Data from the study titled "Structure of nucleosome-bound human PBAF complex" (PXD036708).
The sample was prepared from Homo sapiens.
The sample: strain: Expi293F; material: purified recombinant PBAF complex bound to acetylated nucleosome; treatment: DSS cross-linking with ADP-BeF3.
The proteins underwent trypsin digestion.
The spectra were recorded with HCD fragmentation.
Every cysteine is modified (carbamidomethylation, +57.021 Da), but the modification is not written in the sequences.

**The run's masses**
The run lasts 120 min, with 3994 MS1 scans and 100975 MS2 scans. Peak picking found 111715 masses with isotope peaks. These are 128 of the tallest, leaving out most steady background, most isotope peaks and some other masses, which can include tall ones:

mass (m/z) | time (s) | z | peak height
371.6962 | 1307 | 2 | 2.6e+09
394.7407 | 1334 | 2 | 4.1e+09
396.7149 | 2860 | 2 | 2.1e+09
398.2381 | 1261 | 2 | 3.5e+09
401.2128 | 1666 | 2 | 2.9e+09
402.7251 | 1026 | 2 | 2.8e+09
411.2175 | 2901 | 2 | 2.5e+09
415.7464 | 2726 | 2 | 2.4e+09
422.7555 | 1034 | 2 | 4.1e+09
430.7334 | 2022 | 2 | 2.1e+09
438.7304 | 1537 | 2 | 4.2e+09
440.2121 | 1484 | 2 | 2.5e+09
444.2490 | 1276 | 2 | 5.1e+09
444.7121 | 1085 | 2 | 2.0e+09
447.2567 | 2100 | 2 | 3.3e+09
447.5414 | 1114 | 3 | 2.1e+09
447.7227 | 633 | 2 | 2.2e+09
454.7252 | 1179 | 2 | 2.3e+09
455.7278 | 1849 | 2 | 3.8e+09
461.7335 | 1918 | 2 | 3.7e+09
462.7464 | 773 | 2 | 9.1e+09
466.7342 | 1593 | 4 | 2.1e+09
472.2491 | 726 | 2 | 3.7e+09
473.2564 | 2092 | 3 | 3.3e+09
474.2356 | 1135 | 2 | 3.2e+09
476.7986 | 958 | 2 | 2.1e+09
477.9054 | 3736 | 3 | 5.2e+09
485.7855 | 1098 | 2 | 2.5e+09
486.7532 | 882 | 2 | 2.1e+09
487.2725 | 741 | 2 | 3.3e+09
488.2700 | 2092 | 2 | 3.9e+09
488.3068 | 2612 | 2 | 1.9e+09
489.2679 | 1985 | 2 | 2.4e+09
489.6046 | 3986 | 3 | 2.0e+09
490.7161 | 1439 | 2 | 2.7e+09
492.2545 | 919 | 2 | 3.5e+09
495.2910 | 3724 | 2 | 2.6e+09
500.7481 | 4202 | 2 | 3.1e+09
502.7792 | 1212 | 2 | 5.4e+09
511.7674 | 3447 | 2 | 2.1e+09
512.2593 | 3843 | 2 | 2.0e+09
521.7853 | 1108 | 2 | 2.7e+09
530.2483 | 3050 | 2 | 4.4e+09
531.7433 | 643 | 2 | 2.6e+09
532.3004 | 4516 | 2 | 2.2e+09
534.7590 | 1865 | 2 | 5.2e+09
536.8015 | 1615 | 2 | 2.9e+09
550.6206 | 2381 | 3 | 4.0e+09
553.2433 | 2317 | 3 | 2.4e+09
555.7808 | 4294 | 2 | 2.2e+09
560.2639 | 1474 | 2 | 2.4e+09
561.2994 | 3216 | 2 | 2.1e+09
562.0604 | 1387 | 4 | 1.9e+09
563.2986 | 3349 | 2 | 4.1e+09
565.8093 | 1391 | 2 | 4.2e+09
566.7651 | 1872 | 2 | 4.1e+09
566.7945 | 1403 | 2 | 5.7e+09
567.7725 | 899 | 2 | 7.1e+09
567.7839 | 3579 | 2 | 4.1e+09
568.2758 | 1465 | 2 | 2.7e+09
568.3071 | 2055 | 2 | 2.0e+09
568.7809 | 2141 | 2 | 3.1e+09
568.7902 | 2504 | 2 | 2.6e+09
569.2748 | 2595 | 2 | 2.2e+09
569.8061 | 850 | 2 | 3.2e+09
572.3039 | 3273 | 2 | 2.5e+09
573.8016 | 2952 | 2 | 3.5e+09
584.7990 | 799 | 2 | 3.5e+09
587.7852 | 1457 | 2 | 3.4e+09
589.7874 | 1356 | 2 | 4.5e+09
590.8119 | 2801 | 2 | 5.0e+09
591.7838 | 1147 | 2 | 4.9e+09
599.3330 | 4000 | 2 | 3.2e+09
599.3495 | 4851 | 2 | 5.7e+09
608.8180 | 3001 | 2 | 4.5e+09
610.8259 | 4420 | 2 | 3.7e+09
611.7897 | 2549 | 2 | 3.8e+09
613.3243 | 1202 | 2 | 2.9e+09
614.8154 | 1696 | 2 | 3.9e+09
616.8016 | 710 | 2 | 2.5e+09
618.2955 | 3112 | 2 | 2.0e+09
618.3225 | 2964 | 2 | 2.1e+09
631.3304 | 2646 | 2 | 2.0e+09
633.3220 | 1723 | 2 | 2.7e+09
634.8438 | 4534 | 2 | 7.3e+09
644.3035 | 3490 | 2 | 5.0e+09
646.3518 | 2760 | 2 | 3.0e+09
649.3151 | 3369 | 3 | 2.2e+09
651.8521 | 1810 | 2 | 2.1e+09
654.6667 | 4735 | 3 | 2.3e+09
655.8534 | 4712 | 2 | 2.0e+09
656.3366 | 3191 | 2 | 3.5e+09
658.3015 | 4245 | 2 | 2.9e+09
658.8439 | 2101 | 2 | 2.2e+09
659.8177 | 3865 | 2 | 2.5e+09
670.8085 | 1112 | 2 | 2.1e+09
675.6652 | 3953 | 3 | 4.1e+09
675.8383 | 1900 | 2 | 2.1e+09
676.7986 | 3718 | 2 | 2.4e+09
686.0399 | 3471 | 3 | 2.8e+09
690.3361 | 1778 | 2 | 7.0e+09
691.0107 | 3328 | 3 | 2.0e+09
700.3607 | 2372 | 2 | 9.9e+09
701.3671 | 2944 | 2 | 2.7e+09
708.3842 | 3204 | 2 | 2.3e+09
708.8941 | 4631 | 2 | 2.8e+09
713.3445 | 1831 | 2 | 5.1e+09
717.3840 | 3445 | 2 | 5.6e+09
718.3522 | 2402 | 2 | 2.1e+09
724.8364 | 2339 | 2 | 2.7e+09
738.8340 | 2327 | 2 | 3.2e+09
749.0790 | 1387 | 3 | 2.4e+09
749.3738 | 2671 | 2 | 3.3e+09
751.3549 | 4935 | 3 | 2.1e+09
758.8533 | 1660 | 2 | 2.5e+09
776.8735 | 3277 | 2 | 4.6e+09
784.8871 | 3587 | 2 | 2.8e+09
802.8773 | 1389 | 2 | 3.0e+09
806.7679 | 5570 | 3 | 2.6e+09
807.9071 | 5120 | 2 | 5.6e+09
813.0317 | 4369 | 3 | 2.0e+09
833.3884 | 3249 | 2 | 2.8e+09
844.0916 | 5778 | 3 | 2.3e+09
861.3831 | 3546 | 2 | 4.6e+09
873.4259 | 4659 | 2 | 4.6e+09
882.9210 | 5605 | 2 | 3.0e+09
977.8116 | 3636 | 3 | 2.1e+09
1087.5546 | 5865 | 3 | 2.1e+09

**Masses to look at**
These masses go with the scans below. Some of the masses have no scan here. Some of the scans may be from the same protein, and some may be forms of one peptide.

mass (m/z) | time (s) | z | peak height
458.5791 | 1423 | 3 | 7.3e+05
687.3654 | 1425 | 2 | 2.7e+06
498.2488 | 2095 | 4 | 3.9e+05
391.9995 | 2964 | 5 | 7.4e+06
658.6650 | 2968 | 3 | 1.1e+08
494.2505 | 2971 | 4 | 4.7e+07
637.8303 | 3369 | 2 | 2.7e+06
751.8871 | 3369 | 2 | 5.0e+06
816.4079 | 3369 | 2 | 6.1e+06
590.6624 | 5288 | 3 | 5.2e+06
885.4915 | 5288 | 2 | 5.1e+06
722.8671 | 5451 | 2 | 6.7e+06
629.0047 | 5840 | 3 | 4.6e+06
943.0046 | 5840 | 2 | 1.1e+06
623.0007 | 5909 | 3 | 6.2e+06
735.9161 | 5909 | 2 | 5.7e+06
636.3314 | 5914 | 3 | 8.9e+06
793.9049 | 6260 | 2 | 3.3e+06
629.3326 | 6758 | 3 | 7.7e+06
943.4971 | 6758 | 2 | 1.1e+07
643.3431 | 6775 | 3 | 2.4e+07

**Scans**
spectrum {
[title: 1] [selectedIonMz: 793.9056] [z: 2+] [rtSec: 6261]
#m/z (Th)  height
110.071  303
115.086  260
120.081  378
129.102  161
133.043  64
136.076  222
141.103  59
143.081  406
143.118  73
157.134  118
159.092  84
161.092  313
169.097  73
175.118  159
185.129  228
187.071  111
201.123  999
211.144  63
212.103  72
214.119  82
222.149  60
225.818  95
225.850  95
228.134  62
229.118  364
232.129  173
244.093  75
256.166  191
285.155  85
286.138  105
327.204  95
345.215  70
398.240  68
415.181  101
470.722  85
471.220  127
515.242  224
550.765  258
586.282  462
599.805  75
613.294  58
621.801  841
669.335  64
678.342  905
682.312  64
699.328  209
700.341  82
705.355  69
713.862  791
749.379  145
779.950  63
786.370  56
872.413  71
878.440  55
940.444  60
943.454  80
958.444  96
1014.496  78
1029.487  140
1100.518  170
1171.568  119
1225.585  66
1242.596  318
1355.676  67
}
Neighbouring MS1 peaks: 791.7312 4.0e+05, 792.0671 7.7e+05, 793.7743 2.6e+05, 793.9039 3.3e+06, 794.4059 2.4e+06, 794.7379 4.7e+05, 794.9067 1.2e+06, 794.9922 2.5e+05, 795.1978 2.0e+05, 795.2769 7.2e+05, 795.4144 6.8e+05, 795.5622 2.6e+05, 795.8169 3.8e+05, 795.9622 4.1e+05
Ion assignments:
y2 +AA 161.092
y3 +A 232.129
y4 +L 345.215
b2 +DI 229.118
b3 +G 286.138
b4 +E 415.181
b7 +GNL 699.328
b8 +S 786.370
b10 +TA 958.444
b11 +A 1029.487
b12 +A 1100.518
b13 +A 1171.568
b14 +A 1242.596
b15 +L 1355.676
y2-18 143.081
y3-18 214.119
y4-18 327.204
b7-17 682.312
b10-18 940.444
b14-17 1225.585
a2 201.123
int GEG 244.093
int AAL 256.166
int GNL 285.155
Rank 1: DIGEGNLSTAAAAALAAA (high, 99%)

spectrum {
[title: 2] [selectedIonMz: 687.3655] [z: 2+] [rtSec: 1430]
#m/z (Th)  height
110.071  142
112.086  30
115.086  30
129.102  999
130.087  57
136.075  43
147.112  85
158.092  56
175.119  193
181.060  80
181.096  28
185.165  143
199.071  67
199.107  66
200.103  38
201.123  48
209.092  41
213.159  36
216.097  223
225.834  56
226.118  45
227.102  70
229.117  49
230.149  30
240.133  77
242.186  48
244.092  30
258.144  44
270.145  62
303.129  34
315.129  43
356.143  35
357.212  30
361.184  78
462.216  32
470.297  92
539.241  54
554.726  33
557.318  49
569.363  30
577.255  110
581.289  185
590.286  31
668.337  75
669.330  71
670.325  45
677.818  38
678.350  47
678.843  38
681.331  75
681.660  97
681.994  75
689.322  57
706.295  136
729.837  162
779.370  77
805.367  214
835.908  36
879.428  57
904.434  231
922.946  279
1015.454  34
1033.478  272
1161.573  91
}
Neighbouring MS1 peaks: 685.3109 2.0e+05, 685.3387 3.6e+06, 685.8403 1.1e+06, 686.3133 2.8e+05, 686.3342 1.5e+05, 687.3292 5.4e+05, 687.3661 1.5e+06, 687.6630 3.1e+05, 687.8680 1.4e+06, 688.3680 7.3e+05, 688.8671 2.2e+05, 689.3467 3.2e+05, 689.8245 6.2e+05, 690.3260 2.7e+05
Ion assignments:
y1 +R 175.119
y3 +GE 361.184
y5 +SE 577.255
y6 +E 706.295
y7 +V 805.367
y8 +V 904.434
y9 +E 1033.478
y10 +K 1161.573
y10^2+ 581.289
b2 +VL 213.159
b4 +KE 470.297
b5 +V 569.363
y1-17 158.092
a2 185.165
int KEV 357.212
imm R-17 112.086
Rank 1: VLKEVVESEGER (high, 99%)

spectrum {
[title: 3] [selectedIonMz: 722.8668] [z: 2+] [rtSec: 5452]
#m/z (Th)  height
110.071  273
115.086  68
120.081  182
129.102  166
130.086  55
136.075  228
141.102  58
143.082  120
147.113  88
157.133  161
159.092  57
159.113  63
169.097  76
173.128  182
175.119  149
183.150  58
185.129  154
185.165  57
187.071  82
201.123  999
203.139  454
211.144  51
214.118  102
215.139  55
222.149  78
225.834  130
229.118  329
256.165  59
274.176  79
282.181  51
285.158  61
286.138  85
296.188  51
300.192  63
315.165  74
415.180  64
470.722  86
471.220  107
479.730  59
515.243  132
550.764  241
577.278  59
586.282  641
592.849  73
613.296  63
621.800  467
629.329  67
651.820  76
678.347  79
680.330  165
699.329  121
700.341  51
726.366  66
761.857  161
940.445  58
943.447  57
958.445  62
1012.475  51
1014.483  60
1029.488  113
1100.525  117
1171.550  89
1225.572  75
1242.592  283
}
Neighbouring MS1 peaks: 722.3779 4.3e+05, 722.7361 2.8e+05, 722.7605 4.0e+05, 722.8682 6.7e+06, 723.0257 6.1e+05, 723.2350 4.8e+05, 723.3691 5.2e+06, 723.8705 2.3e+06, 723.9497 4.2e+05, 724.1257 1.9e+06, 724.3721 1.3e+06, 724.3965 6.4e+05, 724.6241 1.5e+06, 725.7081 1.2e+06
Relative to scan 1, this peptide measures about 142.08 Da lighter. Shared peaks include that scan's b3, b4, b7, b10, b11, b12, b13 and b14. Moved by the same mass: scan 1's y4 to 203.139 (y2 here).
Ion assignments:
y2 +LA 203.139
y3 +A 274.176
b2 +DI 229.118
b3 +G 286.138
b4 +E 415.180
b7 +GNL 699.329
b10 +STA 958.445
b11 +A 1029.488
b12 +A 1100.525
b13 +A 1171.550
b14 +A 1242.592
y2-18 185.129
y3-18 256.165
b10-18 940.445
b14-17 1225.572
a2 201.123
int AAA 214.118
int NLS 315.165
Rank 1: DIGEGNLSTAAAAALA (high, 99%)

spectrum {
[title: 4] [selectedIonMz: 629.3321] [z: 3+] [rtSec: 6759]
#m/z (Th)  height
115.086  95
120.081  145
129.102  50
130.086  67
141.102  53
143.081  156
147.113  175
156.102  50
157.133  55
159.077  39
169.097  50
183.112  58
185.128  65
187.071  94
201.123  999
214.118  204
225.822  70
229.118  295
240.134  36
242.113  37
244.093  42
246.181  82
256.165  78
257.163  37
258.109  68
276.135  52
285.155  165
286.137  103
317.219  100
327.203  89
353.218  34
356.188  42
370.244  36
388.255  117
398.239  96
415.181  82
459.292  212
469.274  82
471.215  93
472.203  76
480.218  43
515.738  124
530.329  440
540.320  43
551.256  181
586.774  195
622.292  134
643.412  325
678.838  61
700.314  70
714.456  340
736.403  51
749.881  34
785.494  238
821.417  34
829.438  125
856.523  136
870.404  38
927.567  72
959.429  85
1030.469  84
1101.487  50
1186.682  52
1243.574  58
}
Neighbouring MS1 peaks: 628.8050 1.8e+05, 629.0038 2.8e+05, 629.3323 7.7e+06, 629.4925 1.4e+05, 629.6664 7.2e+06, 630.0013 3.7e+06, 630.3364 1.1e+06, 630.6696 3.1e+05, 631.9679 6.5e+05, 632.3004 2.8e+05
Compared with scan 1, the neutral mass is about 299.18 Da heavier. Recurring here: that scan's b2, b3 and b4.
Ion assignments:
y1 +K 147.113
y2 +V 246.181
y3 +A 317.219
y4 +A 388.255
y5 +A 459.292
y6 +A 530.329
y7 +L 643.412
y8 +A 714.456
y9 +A 785.494
y10 +A 856.523
y11 +A 927.567
y14 +STA 1186.682
y17^2+ +GN[+0.9840]L 736.403
y19^2+ +GE 829.438
b2 +DI 229.118
b3 +G 286.137
b4 +E 415.181
b5 +G 472.203
b7 +N[+0.9840]L 700.314
b10 +STA 959.429
b11 +A 1030.469
b14 +AAA 1243.574
y1-18 129.102
y1-17 130.086
y4-18 370.244
a2 201.123
int AA-28 115.086
int AA 143.081
int AL-28 157.133
int GE-28 159.077
int AL 185.128
int GE 187.071
int AAA 214.118
int GEG 244.093
int AAL 256.165
int AAAA 285.155
int AAAL 327.203
Rank 1: DIGEGN[+0.9840]LSTAAAAALAAAAVK (fairly high, 95%)

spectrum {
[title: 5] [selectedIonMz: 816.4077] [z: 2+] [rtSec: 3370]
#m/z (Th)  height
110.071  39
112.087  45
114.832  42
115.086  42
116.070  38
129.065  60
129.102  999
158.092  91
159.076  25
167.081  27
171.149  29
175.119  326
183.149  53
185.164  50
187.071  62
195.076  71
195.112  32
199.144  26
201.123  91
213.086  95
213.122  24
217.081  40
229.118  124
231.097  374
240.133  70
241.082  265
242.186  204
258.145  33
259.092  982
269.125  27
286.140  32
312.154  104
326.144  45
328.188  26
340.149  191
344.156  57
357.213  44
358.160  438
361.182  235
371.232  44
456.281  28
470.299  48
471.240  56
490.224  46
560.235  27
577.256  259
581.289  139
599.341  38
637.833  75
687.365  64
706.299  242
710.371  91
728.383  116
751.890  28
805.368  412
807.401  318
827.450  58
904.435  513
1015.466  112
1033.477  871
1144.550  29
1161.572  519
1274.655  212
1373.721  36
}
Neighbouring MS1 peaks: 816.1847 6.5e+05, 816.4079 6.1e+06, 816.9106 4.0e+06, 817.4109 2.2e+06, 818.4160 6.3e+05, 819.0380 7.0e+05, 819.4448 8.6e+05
Relative to scan 2, the neutral mass is about 258.08 Da heavier. Recurring here: scan 2's y3, y5, y6, y7, y8, y9, y10 and y10^2+. Moved by the same mass: scan 2's b2 to 471.240 (b4 here), b4 to 728.383 (b6 here), b5 to 827.450 (b7 here).
Ion assignments:
y1 +R 175.119
y3 +GE 361.182
y4 +E 490.224
y5 +S 577.256
y6 +E 706.299
y7 +V 805.368
y8 +V 904.435
y9 +E 1033.477
y10 +K 1161.572
y10^2+ 581.289
y11 +L 1274.655
y11^2+ 637.833
y12 +V 1373.721
y12^2+ 687.365
y13^2+ +E 751.890
b2 +EE 259.092
b3 +V 358.160
b4 +L 471.240
b5 +K 599.341
b6 +E 728.383
b7 +V 827.450
y1-17 158.092
y3-17 344.156
y5-17 560.235
y9-18 1015.466
y10-17 1144.550
b2-18 241.082
b3-18 340.149
b6-18 710.371
a2 231.097
precursor-18^2+ 807.401
int EG-28 159.076
int VV-28 171.149
int EG 187.071
int VV 199.144
int EV-28 201.123
int ES 217.081
int EV 229.118
int KE-18 240.133
int LK 242.186
int KE 258.145
int EVV 328.188
int KEV 357.213
int KEVV 456.281
int EVLK 470.299
imm R-17 112.087
Rank 1: EEVLKEVVESEGER (high, 99%)

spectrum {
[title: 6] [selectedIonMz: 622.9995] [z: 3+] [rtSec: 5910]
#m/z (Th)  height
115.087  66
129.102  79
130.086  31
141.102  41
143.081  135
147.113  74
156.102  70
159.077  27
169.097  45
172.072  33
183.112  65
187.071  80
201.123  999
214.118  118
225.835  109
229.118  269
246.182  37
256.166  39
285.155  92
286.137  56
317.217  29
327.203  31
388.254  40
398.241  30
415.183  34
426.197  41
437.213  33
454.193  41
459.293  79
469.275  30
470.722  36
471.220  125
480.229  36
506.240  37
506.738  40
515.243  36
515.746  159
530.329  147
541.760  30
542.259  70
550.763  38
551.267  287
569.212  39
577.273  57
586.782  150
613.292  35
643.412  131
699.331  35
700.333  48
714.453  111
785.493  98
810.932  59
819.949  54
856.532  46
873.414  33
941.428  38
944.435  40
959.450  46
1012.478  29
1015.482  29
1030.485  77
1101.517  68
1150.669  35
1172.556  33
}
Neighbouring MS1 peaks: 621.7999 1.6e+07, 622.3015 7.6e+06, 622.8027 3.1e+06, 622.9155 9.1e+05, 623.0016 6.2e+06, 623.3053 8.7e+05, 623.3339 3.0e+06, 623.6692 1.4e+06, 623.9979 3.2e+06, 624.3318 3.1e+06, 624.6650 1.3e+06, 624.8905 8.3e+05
Ion assignments: no ion series assigned
Rank 1: no reliable match

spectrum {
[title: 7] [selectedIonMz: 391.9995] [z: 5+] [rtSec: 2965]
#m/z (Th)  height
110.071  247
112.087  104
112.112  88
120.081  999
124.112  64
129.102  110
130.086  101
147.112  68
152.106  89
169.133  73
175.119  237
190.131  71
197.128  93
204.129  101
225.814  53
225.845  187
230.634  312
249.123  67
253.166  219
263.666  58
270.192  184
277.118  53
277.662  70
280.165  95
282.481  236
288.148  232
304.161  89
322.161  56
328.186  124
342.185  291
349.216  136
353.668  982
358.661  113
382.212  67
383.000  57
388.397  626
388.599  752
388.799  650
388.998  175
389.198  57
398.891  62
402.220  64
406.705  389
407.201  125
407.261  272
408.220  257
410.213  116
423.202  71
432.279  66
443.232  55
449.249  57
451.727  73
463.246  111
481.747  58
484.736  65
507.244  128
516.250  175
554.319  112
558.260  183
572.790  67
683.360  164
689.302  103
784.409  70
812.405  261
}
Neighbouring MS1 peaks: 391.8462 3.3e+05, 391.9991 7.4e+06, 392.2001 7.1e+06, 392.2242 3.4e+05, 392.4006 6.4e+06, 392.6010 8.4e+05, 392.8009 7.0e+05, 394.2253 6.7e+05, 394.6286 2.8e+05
Ion assignments:
y1 +R 175.119
y2 +E 304.161
y3^2+ +R 230.634
y4^2+ +D 288.148
y5^2+ +M 353.668
y6^2+ +I 410.213
y7^2+ +T[-18.0106] 451.727
y8^2+ +E 516.250
y9^2+ +L 572.790
b2 +LR 270.192
b3^2+ +H 204.129
b4 +F 554.319
b4^2+ 277.662
b5 +E 683.360
b5^2+ 342.185
b6 +E 812.405
b6^2+ 406.705
b7^2+ +L 463.246
y3-17 443.232
y4-17 558.260
y5-17 689.302
y8-18^2+ 507.244
b2-17 253.166
a6 784.409
precursor-18^5+ 388.397
precursor-17^5+ 388.599
int T[-18.0106]I-28 169.133
int T[-18.0106]I 197.128
int FE-28 249.123
int FE 277.118
imm H 110.071
imm R-17 112.087
imm F 120.081
precursor-17^5+ isotope 388.799
precursor-17^5+ 2nd isotope 388.998
precursor-17^5+ 3rd isotope 389.198
Rank 1: LRHFEELET[-18.0106]IMDRER (fairly high, 85%)

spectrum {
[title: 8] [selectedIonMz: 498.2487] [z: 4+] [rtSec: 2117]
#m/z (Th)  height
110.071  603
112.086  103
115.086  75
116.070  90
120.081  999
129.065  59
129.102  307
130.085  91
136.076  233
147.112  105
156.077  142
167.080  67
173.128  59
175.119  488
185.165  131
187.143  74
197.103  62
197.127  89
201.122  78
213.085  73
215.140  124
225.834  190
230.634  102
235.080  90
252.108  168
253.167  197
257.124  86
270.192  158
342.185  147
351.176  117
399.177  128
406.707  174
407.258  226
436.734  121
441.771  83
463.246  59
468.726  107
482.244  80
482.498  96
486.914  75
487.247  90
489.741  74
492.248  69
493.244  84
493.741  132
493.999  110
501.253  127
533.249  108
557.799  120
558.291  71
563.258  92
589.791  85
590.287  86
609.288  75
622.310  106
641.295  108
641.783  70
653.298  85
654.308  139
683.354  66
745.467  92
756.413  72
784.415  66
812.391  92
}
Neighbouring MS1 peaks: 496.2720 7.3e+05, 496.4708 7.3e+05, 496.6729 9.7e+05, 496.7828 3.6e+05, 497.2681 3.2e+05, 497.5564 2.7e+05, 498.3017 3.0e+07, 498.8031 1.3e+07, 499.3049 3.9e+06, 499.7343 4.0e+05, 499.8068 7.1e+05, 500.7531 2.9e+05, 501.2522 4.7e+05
Relative to scan 7, this peptide measures about 34.00 Da heavier. Recurring here: that scan's b2, b5, b5^2+, b6, b6^2+, b7^2+, y1 and y3^2+. Shifted by that mass, divided by the ion's charge: that scan's y7^2+ to 468.726, y8^2+ to 533.249, y9^2+ to 589.791.
Ion assignments:
y1 +R 175.119
y3^2+ +RE 230.634
y7^2+ 468.726
y8^2+ +E 533.249
y9^2+ +L 589.791
y10^2+ +E 654.308
b2 +LR 270.192
b3 +H 407.258
b5 +FE 683.354
b5^2+ 342.185
b6 +E 812.391
b6^2+ 406.707
b7^2+ +L 463.246
y7-64^2+ 436.734
y8-64^2+ 501.253
b2-17 253.167
precursor-18^4+ 493.741
precursor-17^4+ 493.999
int TI-28 187.143
int TI-18 197.127
int TI 215.140
imm H 110.071
imm R-17 112.086
imm F 120.081
y9^2+ isotope 590.287
Rank 1: LRHFEELETIM[+15.9949]DRER (high, 99%)

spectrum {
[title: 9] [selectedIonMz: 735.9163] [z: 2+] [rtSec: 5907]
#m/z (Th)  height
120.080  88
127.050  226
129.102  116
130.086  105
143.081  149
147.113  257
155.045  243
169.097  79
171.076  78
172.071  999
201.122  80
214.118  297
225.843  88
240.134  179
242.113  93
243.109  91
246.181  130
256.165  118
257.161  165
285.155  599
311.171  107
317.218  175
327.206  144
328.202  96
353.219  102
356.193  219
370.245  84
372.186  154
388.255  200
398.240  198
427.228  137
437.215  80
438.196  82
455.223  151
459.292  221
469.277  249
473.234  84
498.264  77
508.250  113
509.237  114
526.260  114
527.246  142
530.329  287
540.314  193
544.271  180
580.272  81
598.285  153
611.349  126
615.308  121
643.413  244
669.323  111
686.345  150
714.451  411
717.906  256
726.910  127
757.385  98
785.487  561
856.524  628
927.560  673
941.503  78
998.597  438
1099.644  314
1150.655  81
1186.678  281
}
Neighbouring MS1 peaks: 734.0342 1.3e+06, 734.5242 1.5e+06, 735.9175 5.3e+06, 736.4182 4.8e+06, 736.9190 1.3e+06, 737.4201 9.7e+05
Against scan 4, this peptide measures about 415.16 Da lighter. The peaks in common include scan 4's y5, y6, y7, y8, y9, y10, y11 and y14. Moved by the same mass: scan 4's b7 to 285.155 (b3 here), b10 to 544.271 (b6 here), b11 to 615.308 (b7 here).
Ion assignments:
y1 +K 147.113
y2 +V 246.181
y3 +A 317.218
y4 +A 388.255
y5 +A 459.292
y6 +A 530.329
y7 +L 643.413
y8 +A 714.451
y9 +A 785.487
y10 +A 856.524
y11 +A 927.560
y12 +A 998.597
y13 +T 1099.644
y14 +S 1186.678
b2 +GN 172.071
b3 +L 285.155
b4 +S 372.186
b5 +T 473.234
b6 +A 544.271
b7 +A 615.308
b8 +A 686.345
b9 +A 757.385
b11 +AL 941.503
y1-18 129.102
y1-17 130.086
y4-18 370.245
b2-17 155.045
b5-18 455.223
b6-18 526.260
b6-17 527.246
b7-17 598.285
b8-17 669.323
a3 257.161
precursor-18^2+ 726.910
int AA 143.081
int LS 201.122
int AAA 214.118
int AAL 256.165
Rank 1: GNLSTAAAAALAAAAVK (high, 99%)

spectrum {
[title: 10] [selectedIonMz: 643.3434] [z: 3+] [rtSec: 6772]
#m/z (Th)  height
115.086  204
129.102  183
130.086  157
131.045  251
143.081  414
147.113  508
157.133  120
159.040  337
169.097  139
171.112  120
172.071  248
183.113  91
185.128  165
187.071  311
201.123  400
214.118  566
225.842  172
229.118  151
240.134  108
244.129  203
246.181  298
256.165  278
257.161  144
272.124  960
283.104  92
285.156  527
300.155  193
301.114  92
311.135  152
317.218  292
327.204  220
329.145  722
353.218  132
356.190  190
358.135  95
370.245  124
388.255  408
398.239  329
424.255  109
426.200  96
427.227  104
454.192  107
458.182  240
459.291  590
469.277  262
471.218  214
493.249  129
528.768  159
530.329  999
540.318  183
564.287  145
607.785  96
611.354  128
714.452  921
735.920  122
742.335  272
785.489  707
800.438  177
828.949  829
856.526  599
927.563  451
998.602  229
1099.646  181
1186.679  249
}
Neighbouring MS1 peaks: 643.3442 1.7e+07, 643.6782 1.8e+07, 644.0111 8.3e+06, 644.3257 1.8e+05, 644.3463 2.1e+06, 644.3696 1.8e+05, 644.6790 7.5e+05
Compared with scan 4, the neutral mass is about 42.03 Da heavier. The peaks in common include scan 4's y4, y5, y6, y8, y9, y10, y11 and y14. Moved by the same mass: that scan's b7 to 742.335.
Ion assignments:
y1 +K 147.113
y2 +V 246.181
y3 +A 317.218
y4 +A 388.255
y5 +A 459.291
y6 +A 530.329
y8 +AL 714.452
y9 +A 785.489
y10 +A 856.526
y11 +A 927.563
y12 +A 998.602
y13 +T 1099.646
y14 +S 1186.679
y17^2+ +GNL 735.920
y18^2+ +E 800.438
y19^2+ +G 828.949
b1 +[+43.0058]-D 159.040
b2 +I 272.124
b3 +G 329.145
b7 742.335
y1-18 129.102
y1-17 130.086
y4-18 370.245
b3-18 311.135
a1 131.045
a2 244.129
int AA-28 115.086
int AA 143.081
int AL-28 157.133
int IG 171.112
int GN 172.071
int LS-18 183.113
int AL 185.128
int GE 187.071
int LS 201.123
int AAA 214.118
int AAL 256.165
int EGN-18 283.104
int GNL 285.156
int IGE 300.155
int EGN 301.114
int AAAL 327.204
int GEGN 358.135
Rank 1: [+43.0058]-DIGEGNLSTAAAAALAAAAVK (medium, 80%)

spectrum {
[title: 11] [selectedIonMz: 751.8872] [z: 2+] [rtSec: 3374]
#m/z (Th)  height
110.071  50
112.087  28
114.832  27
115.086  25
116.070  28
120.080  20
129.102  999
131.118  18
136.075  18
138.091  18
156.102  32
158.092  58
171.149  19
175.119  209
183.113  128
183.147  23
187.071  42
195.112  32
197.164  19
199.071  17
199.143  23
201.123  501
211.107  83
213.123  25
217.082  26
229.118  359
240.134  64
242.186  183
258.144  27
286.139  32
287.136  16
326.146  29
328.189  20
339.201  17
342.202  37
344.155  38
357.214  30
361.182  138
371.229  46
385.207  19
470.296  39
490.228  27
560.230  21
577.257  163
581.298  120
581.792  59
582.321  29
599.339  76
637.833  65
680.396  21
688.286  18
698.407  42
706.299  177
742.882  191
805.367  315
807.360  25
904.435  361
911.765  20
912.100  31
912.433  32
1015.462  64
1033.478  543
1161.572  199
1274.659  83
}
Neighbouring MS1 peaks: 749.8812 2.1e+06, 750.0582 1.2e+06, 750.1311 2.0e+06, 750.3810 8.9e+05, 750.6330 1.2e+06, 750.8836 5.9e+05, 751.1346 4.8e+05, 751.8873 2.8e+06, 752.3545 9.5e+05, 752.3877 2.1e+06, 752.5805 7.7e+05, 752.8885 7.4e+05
Relative to scan 5, the neutral mass is about 129.04 Da lighter. The two peak together, so the shorter may have broken off the longer in the ion source. The peaks in common include scan 5's y5, y6, y7, y8, y9, y10, y11 and y11^2+. Shifted by that mass: that scan's b3 to 229.118 (b2 here), b4 to 342.202 (b3 here), b5 to 470.296 (b4 here), b6 to 599.339 (b5 here), b7 to 698.407 (b6 here).
Ion assignments:
y1 +R 175.119
y3 +GE 361.182
y4 +E 490.228
y5 +S 577.257
y6 +E 706.299
y7 +V 805.367
y8 +V 904.435
y9 +E 1033.478
y10 +K 1161.572
y11 +L 1274.659
y11^2+ 637.833
b2 +EV 229.118
b3 +L 342.202
b4 +K 470.296
b5 +E 599.339
b6 +V 698.407
y1-17 158.092
y2-17 287.136
y3-17 344.155
y5-17 560.230
y6-18 688.286
y9-18 1015.462
b2-18 211.107
b6-18 680.396
a2 201.123
precursor-18^2+ 742.882
int VV-28 171.149
int EG 187.071
int ES-18 199.071
int VV 199.143
int ES 217.082
int KE-18 240.134
int LK 242.186
int KE 258.144
int EVV 328.189
int KEV-18 339.201
int KEV 357.214
int LKE 371.229
imm R-17 112.087
Rank 1: EVLKEVVESEGER (high, 99%)

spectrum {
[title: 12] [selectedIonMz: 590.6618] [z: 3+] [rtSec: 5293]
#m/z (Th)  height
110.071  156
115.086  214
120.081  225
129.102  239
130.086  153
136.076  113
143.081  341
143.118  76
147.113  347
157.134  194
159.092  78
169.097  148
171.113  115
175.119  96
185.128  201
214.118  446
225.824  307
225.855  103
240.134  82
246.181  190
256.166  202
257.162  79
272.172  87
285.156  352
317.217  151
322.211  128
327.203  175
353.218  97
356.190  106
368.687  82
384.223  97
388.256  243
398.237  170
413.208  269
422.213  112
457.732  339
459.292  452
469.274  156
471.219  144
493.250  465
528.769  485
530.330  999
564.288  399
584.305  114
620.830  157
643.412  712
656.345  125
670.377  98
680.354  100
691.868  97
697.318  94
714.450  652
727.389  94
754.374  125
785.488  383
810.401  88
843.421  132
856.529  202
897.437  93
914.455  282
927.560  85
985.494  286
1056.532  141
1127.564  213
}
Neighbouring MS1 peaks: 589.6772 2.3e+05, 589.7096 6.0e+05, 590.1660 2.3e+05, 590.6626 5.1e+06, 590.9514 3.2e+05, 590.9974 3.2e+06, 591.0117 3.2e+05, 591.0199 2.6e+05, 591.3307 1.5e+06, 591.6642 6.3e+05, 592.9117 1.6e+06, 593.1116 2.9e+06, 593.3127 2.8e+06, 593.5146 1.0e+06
Relative to scan 9, this peptide measures about 299.15 Da heavier. Recurring here: scan 9's y4, y5, y6, y7, y8, y9, y10 and y11. Moved by the same mass: that scan's b2 to 471.219 (b5 here), b3 to 584.305 (b6 here), b6 to 843.421 (b9 here), b7 to 914.455 (b10 here), b8 to 985.494 (b11 here).
Ion assignments:
y1 +K 147.113
y2 +V 246.181
y3 +A 317.217
y4 +A 388.256
y5 +A 459.292
y6 +A 530.330
y7 +L 643.412
y7^2+ 322.211
y8 +A 714.450
y9 +A 785.488
y10 +A 856.529
y11 +A 927.560
b2 +IG 171.113
b5 +EGN 471.219
b6 +L 584.305
b9 +STA 843.421
b10 +A 914.455
b11 +A 985.494
b12 +A 1056.532
b13 +A 1127.564
y1-18 129.102
y1-17 130.086
b8-18 754.374
b10-17 897.437
a2 143.118
int AA-28 115.086
int AA 143.081
int AL-28 157.134
int AL 185.128
int AAA 214.118
int AAL 256.166
int GNL 285.156
int AAAL 327.203
Rank 1: IGEGNLSTAAAAALAAAAVK (high, 99%)

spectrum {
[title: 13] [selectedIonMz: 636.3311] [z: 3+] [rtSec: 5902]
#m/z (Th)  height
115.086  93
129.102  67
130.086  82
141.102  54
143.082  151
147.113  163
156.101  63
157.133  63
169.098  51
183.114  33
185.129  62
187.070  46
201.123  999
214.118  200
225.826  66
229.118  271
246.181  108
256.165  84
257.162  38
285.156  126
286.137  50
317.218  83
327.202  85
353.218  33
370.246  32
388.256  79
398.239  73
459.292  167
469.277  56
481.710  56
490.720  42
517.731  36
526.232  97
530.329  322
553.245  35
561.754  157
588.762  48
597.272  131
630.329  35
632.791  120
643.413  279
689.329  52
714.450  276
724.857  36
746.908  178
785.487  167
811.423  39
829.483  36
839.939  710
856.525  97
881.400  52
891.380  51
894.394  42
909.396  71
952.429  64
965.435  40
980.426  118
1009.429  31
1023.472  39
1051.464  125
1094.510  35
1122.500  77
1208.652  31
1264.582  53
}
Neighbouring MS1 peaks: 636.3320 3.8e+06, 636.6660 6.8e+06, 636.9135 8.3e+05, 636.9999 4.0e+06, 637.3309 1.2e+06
Ion assignments: no ion series assigned
Rank 1: no reliable match

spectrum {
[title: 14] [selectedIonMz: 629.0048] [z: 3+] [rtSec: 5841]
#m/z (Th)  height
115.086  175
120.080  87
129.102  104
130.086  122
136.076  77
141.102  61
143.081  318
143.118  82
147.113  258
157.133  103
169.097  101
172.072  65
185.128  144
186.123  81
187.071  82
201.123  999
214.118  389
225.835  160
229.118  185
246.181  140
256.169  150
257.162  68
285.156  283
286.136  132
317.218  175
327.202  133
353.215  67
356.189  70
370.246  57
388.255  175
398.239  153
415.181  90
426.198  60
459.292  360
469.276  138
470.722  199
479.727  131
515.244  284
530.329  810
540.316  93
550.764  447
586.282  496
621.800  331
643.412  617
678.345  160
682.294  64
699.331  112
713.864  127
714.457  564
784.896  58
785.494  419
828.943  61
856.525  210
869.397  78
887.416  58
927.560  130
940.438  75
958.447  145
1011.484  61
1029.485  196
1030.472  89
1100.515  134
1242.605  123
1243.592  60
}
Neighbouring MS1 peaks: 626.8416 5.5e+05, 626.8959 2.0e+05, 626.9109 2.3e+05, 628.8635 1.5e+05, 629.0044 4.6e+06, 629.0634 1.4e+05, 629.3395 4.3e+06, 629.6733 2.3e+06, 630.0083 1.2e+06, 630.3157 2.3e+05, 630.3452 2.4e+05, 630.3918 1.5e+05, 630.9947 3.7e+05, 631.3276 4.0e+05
Compared with scan 4, this peptide measures about 0.98 Da lighter. Recurring here: that scan's y4, y5, y6, y7, y8, y9, y10 and y11. Moved by the same mass, divided by the ion's charge: scan 4's b7 to 699.331, b10 to 958.447, b11 to 1029.485, b14 to 1242.605, y19^2+ to 828.943.
Ion assignments:
y1 +K 147.113
y2 +V 246.181
y3 +A 317.218
y4 +A 388.255
y5 +A 459.292
y6 +A 530.329
y7 +L 643.412
y8 +A 714.457
y9 +A 785.494
y10 +A 856.525
y11 +A 927.560
y19^2+ 828.943
b2 +DI 229.118
b3 +G 286.136
b4 +E 415.181
b7 +GNL 699.331
b9 +ST 887.416
b10 +A 958.447
b11 +A 1029.485
b12 +A 1100.515
b14 +AA 1242.605
y1-18 129.102
y1-17 130.086
y4-18 370.246
b9-18 869.397
b10-18 940.438
a2 201.123
int AA-28 115.086
int AA 143.081
int AL-28 157.133
int GN 172.072
int AL 185.128
int GE 187.071
int AAA 214.118
int GNL 285.156
int AAAL 327.202
Rank 1: DIGEGNLSTAAAAALAAAAVK (high, 99%)

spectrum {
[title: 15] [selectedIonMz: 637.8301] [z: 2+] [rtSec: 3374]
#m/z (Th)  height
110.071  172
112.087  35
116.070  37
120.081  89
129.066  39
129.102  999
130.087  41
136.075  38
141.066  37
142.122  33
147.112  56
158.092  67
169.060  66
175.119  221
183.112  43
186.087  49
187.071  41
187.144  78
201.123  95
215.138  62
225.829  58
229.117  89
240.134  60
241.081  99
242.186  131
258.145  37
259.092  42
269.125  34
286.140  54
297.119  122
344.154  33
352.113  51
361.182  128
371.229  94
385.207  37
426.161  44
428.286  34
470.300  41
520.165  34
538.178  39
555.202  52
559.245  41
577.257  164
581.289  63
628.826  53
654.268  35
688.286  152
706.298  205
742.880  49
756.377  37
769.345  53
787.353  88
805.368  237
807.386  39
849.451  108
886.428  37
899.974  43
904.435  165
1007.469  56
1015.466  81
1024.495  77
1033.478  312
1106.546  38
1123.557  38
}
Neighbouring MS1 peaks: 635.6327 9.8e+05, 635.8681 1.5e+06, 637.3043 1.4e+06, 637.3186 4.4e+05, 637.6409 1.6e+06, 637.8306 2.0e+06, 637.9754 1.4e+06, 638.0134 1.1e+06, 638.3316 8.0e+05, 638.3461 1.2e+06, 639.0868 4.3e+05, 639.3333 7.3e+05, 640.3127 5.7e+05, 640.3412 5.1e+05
Against scan 2, this peptide measures about 99.07 Da lighter. The peaks in common include scan 2's y1, y3, y5, y6, y7, y8, y9 and y10^2+. Moved by the same mass: that scan's b4 to 371.229 (b3 here), b5 to 470.300 (b4 here).
Ion assignments:
y1 +R 175.119
y3 +GE 361.182
y5 +SE 577.257
y6 +E 706.298
y7 +V 805.368
y8 +V 904.435
y9 +E 1033.478
y10^2+ +K 581.289
b2 +LK 242.186
b3 +E 371.229
b4 +V 470.300
y1-17 158.092
y3-17 344.154
y5-18 559.245
y6-18 688.286
y7-18 787.353
y8-18 886.428
y9-18 1015.466
precursor-18^2+ 628.826
int EG-18 169.060
int EG 187.071
int EV-28 201.123
int EV 229.117
int KE-18 240.134
int KE 258.145
imm R-17 112.087
Rank 1: LKEVVESEGER (high, 99%)

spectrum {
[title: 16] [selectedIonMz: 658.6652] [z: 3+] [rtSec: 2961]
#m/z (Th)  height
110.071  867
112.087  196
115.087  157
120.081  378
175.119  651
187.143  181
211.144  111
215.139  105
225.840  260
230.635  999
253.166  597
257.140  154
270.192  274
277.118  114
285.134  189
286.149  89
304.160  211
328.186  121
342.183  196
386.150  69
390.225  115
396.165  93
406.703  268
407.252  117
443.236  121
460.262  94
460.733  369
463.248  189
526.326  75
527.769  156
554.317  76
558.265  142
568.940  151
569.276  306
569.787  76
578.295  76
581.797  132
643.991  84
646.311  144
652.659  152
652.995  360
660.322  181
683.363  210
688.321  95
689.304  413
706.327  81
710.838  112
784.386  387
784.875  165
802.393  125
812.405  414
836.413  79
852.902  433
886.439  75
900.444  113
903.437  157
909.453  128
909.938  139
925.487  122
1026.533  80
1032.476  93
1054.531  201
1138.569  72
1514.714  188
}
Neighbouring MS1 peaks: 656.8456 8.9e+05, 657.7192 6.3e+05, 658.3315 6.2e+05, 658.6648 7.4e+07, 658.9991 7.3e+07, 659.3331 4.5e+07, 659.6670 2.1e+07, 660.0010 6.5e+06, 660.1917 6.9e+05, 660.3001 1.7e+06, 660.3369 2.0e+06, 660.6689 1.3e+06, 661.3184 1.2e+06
Against scan 8, the neutral mass is about 15.99 Da lighter. Shared peaks include scan 8's b3, b5, b5^2+, b6, b6^2+, b7^2+, y1 and y3^2+. Moved by the same mass, divided by the ion's charge: scan 8's y7^2+ to 460.733, y9^2+ to 581.797, y10^2+ to 646.311.
Ion assignments:
y1 +R 175.119
y2 +E 304.160
y3 +R 460.262
y3^2+ 230.635
y5 +MD 706.327
y7^2+ +TI 460.733
y9^2+ +LE 581.797
y10^2+ +E 646.311
y11^2+ +E 710.838
y13^2+ +HF 852.902
y13^3+ 568.940
b2 +LR 270.192
b3 +H 407.252
b4 +F 554.317
b5 +E 683.363
b5^2+ 342.183
b6 +E 812.405
b6^2+ 406.703
b7 +L 925.487
b7^2+ 463.248
b8 +E 1054.531
b8^2+ 527.769
b9^2+ +T 578.295
b12 +IMD 1514.714
b14^2+ +RE 900.444
y2-18 286.149
y3-17 443.236
y4-17 558.265
y5-18 688.321
y5-17 689.304
y6-17 802.393
y7-17 903.437
y8-17 1032.476
b2-17 253.166
b3-17 390.225
a4 526.326
a8 1026.533
precursor-18^3+ 652.659
precursor-17^3+ 652.995
int TI-28 187.143
int TI 215.139
int HF-28 257.140
int FE 277.118
int HF 285.134
imm H 110.071
imm R-17 112.087
imm F 120.081
y13^3+ isotope 569.276
Rank 1: LRHFEELETIMDRER (high, 99%)

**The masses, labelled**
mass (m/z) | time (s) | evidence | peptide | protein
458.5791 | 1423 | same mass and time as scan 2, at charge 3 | VLKEVVESEGER | SMARCC2
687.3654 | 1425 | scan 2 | VLKEVVESEGER | SMARCC2
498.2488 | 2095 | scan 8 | LRHFEELETIM[+15.9949]DRER | SMARCC2
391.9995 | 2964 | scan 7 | LRHFEELET[-18.0106]IMDRER | SMARCC2
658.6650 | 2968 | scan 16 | LRHFEELETIMDRER | SMARCC2
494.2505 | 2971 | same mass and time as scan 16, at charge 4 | LRHFEELETIMDRER | SMARCC2
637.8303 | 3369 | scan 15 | LKEVVESEGER | SMARCC2
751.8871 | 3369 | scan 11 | EVLKEVVESEGER | SMARCC2
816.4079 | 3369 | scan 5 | EEVLKEVVESEGER | SMARCC2
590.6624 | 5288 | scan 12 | IGEGNLSTAAAAALAAAAVK | SMARCC2
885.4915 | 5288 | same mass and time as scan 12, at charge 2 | IGEGNLSTAAAAALAAAAVK | SMARCC2
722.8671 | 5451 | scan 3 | DIGEGNLSTAAAAALA | SMARCC2
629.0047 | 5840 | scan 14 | DIGEGNLSTAAAAALAAAAVK | SMARCC2
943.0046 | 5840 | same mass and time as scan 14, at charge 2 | DIGEGNLSTAAAAALAAAAVK | SMARCC2
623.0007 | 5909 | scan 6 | no label | -
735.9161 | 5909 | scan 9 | GNLSTAAAAALAAAAVK | SMARCC2
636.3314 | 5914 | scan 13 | no label | -
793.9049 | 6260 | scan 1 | DIGEGNLSTAAAAALAAA | SMARCC2
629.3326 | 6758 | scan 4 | DIGEGN[+0.9840]LSTAAAAALAAAAVK | SMARCC2
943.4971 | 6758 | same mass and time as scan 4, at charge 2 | DIGEGN[+0.9840]LSTAAAAALAAAAVK | SMARCC2
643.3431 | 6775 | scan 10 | [+43.0058]-DIGEGNLSTAAAAALAAAAVK (uncertain) | SMARCC2, if the peptide is right

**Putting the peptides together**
- Scans 1, 2, 3, 4, 5, 7, 8, 9, 11, 12, 14, 15 and 16: 10 peptides of SWI/SNF complex subunit SMARCC2 (SMARCC2, Q8TAQ2). These scans cover residues 832-845, 852-872 and 903-917 of its 1214 residues. Scan 10 may belong here too.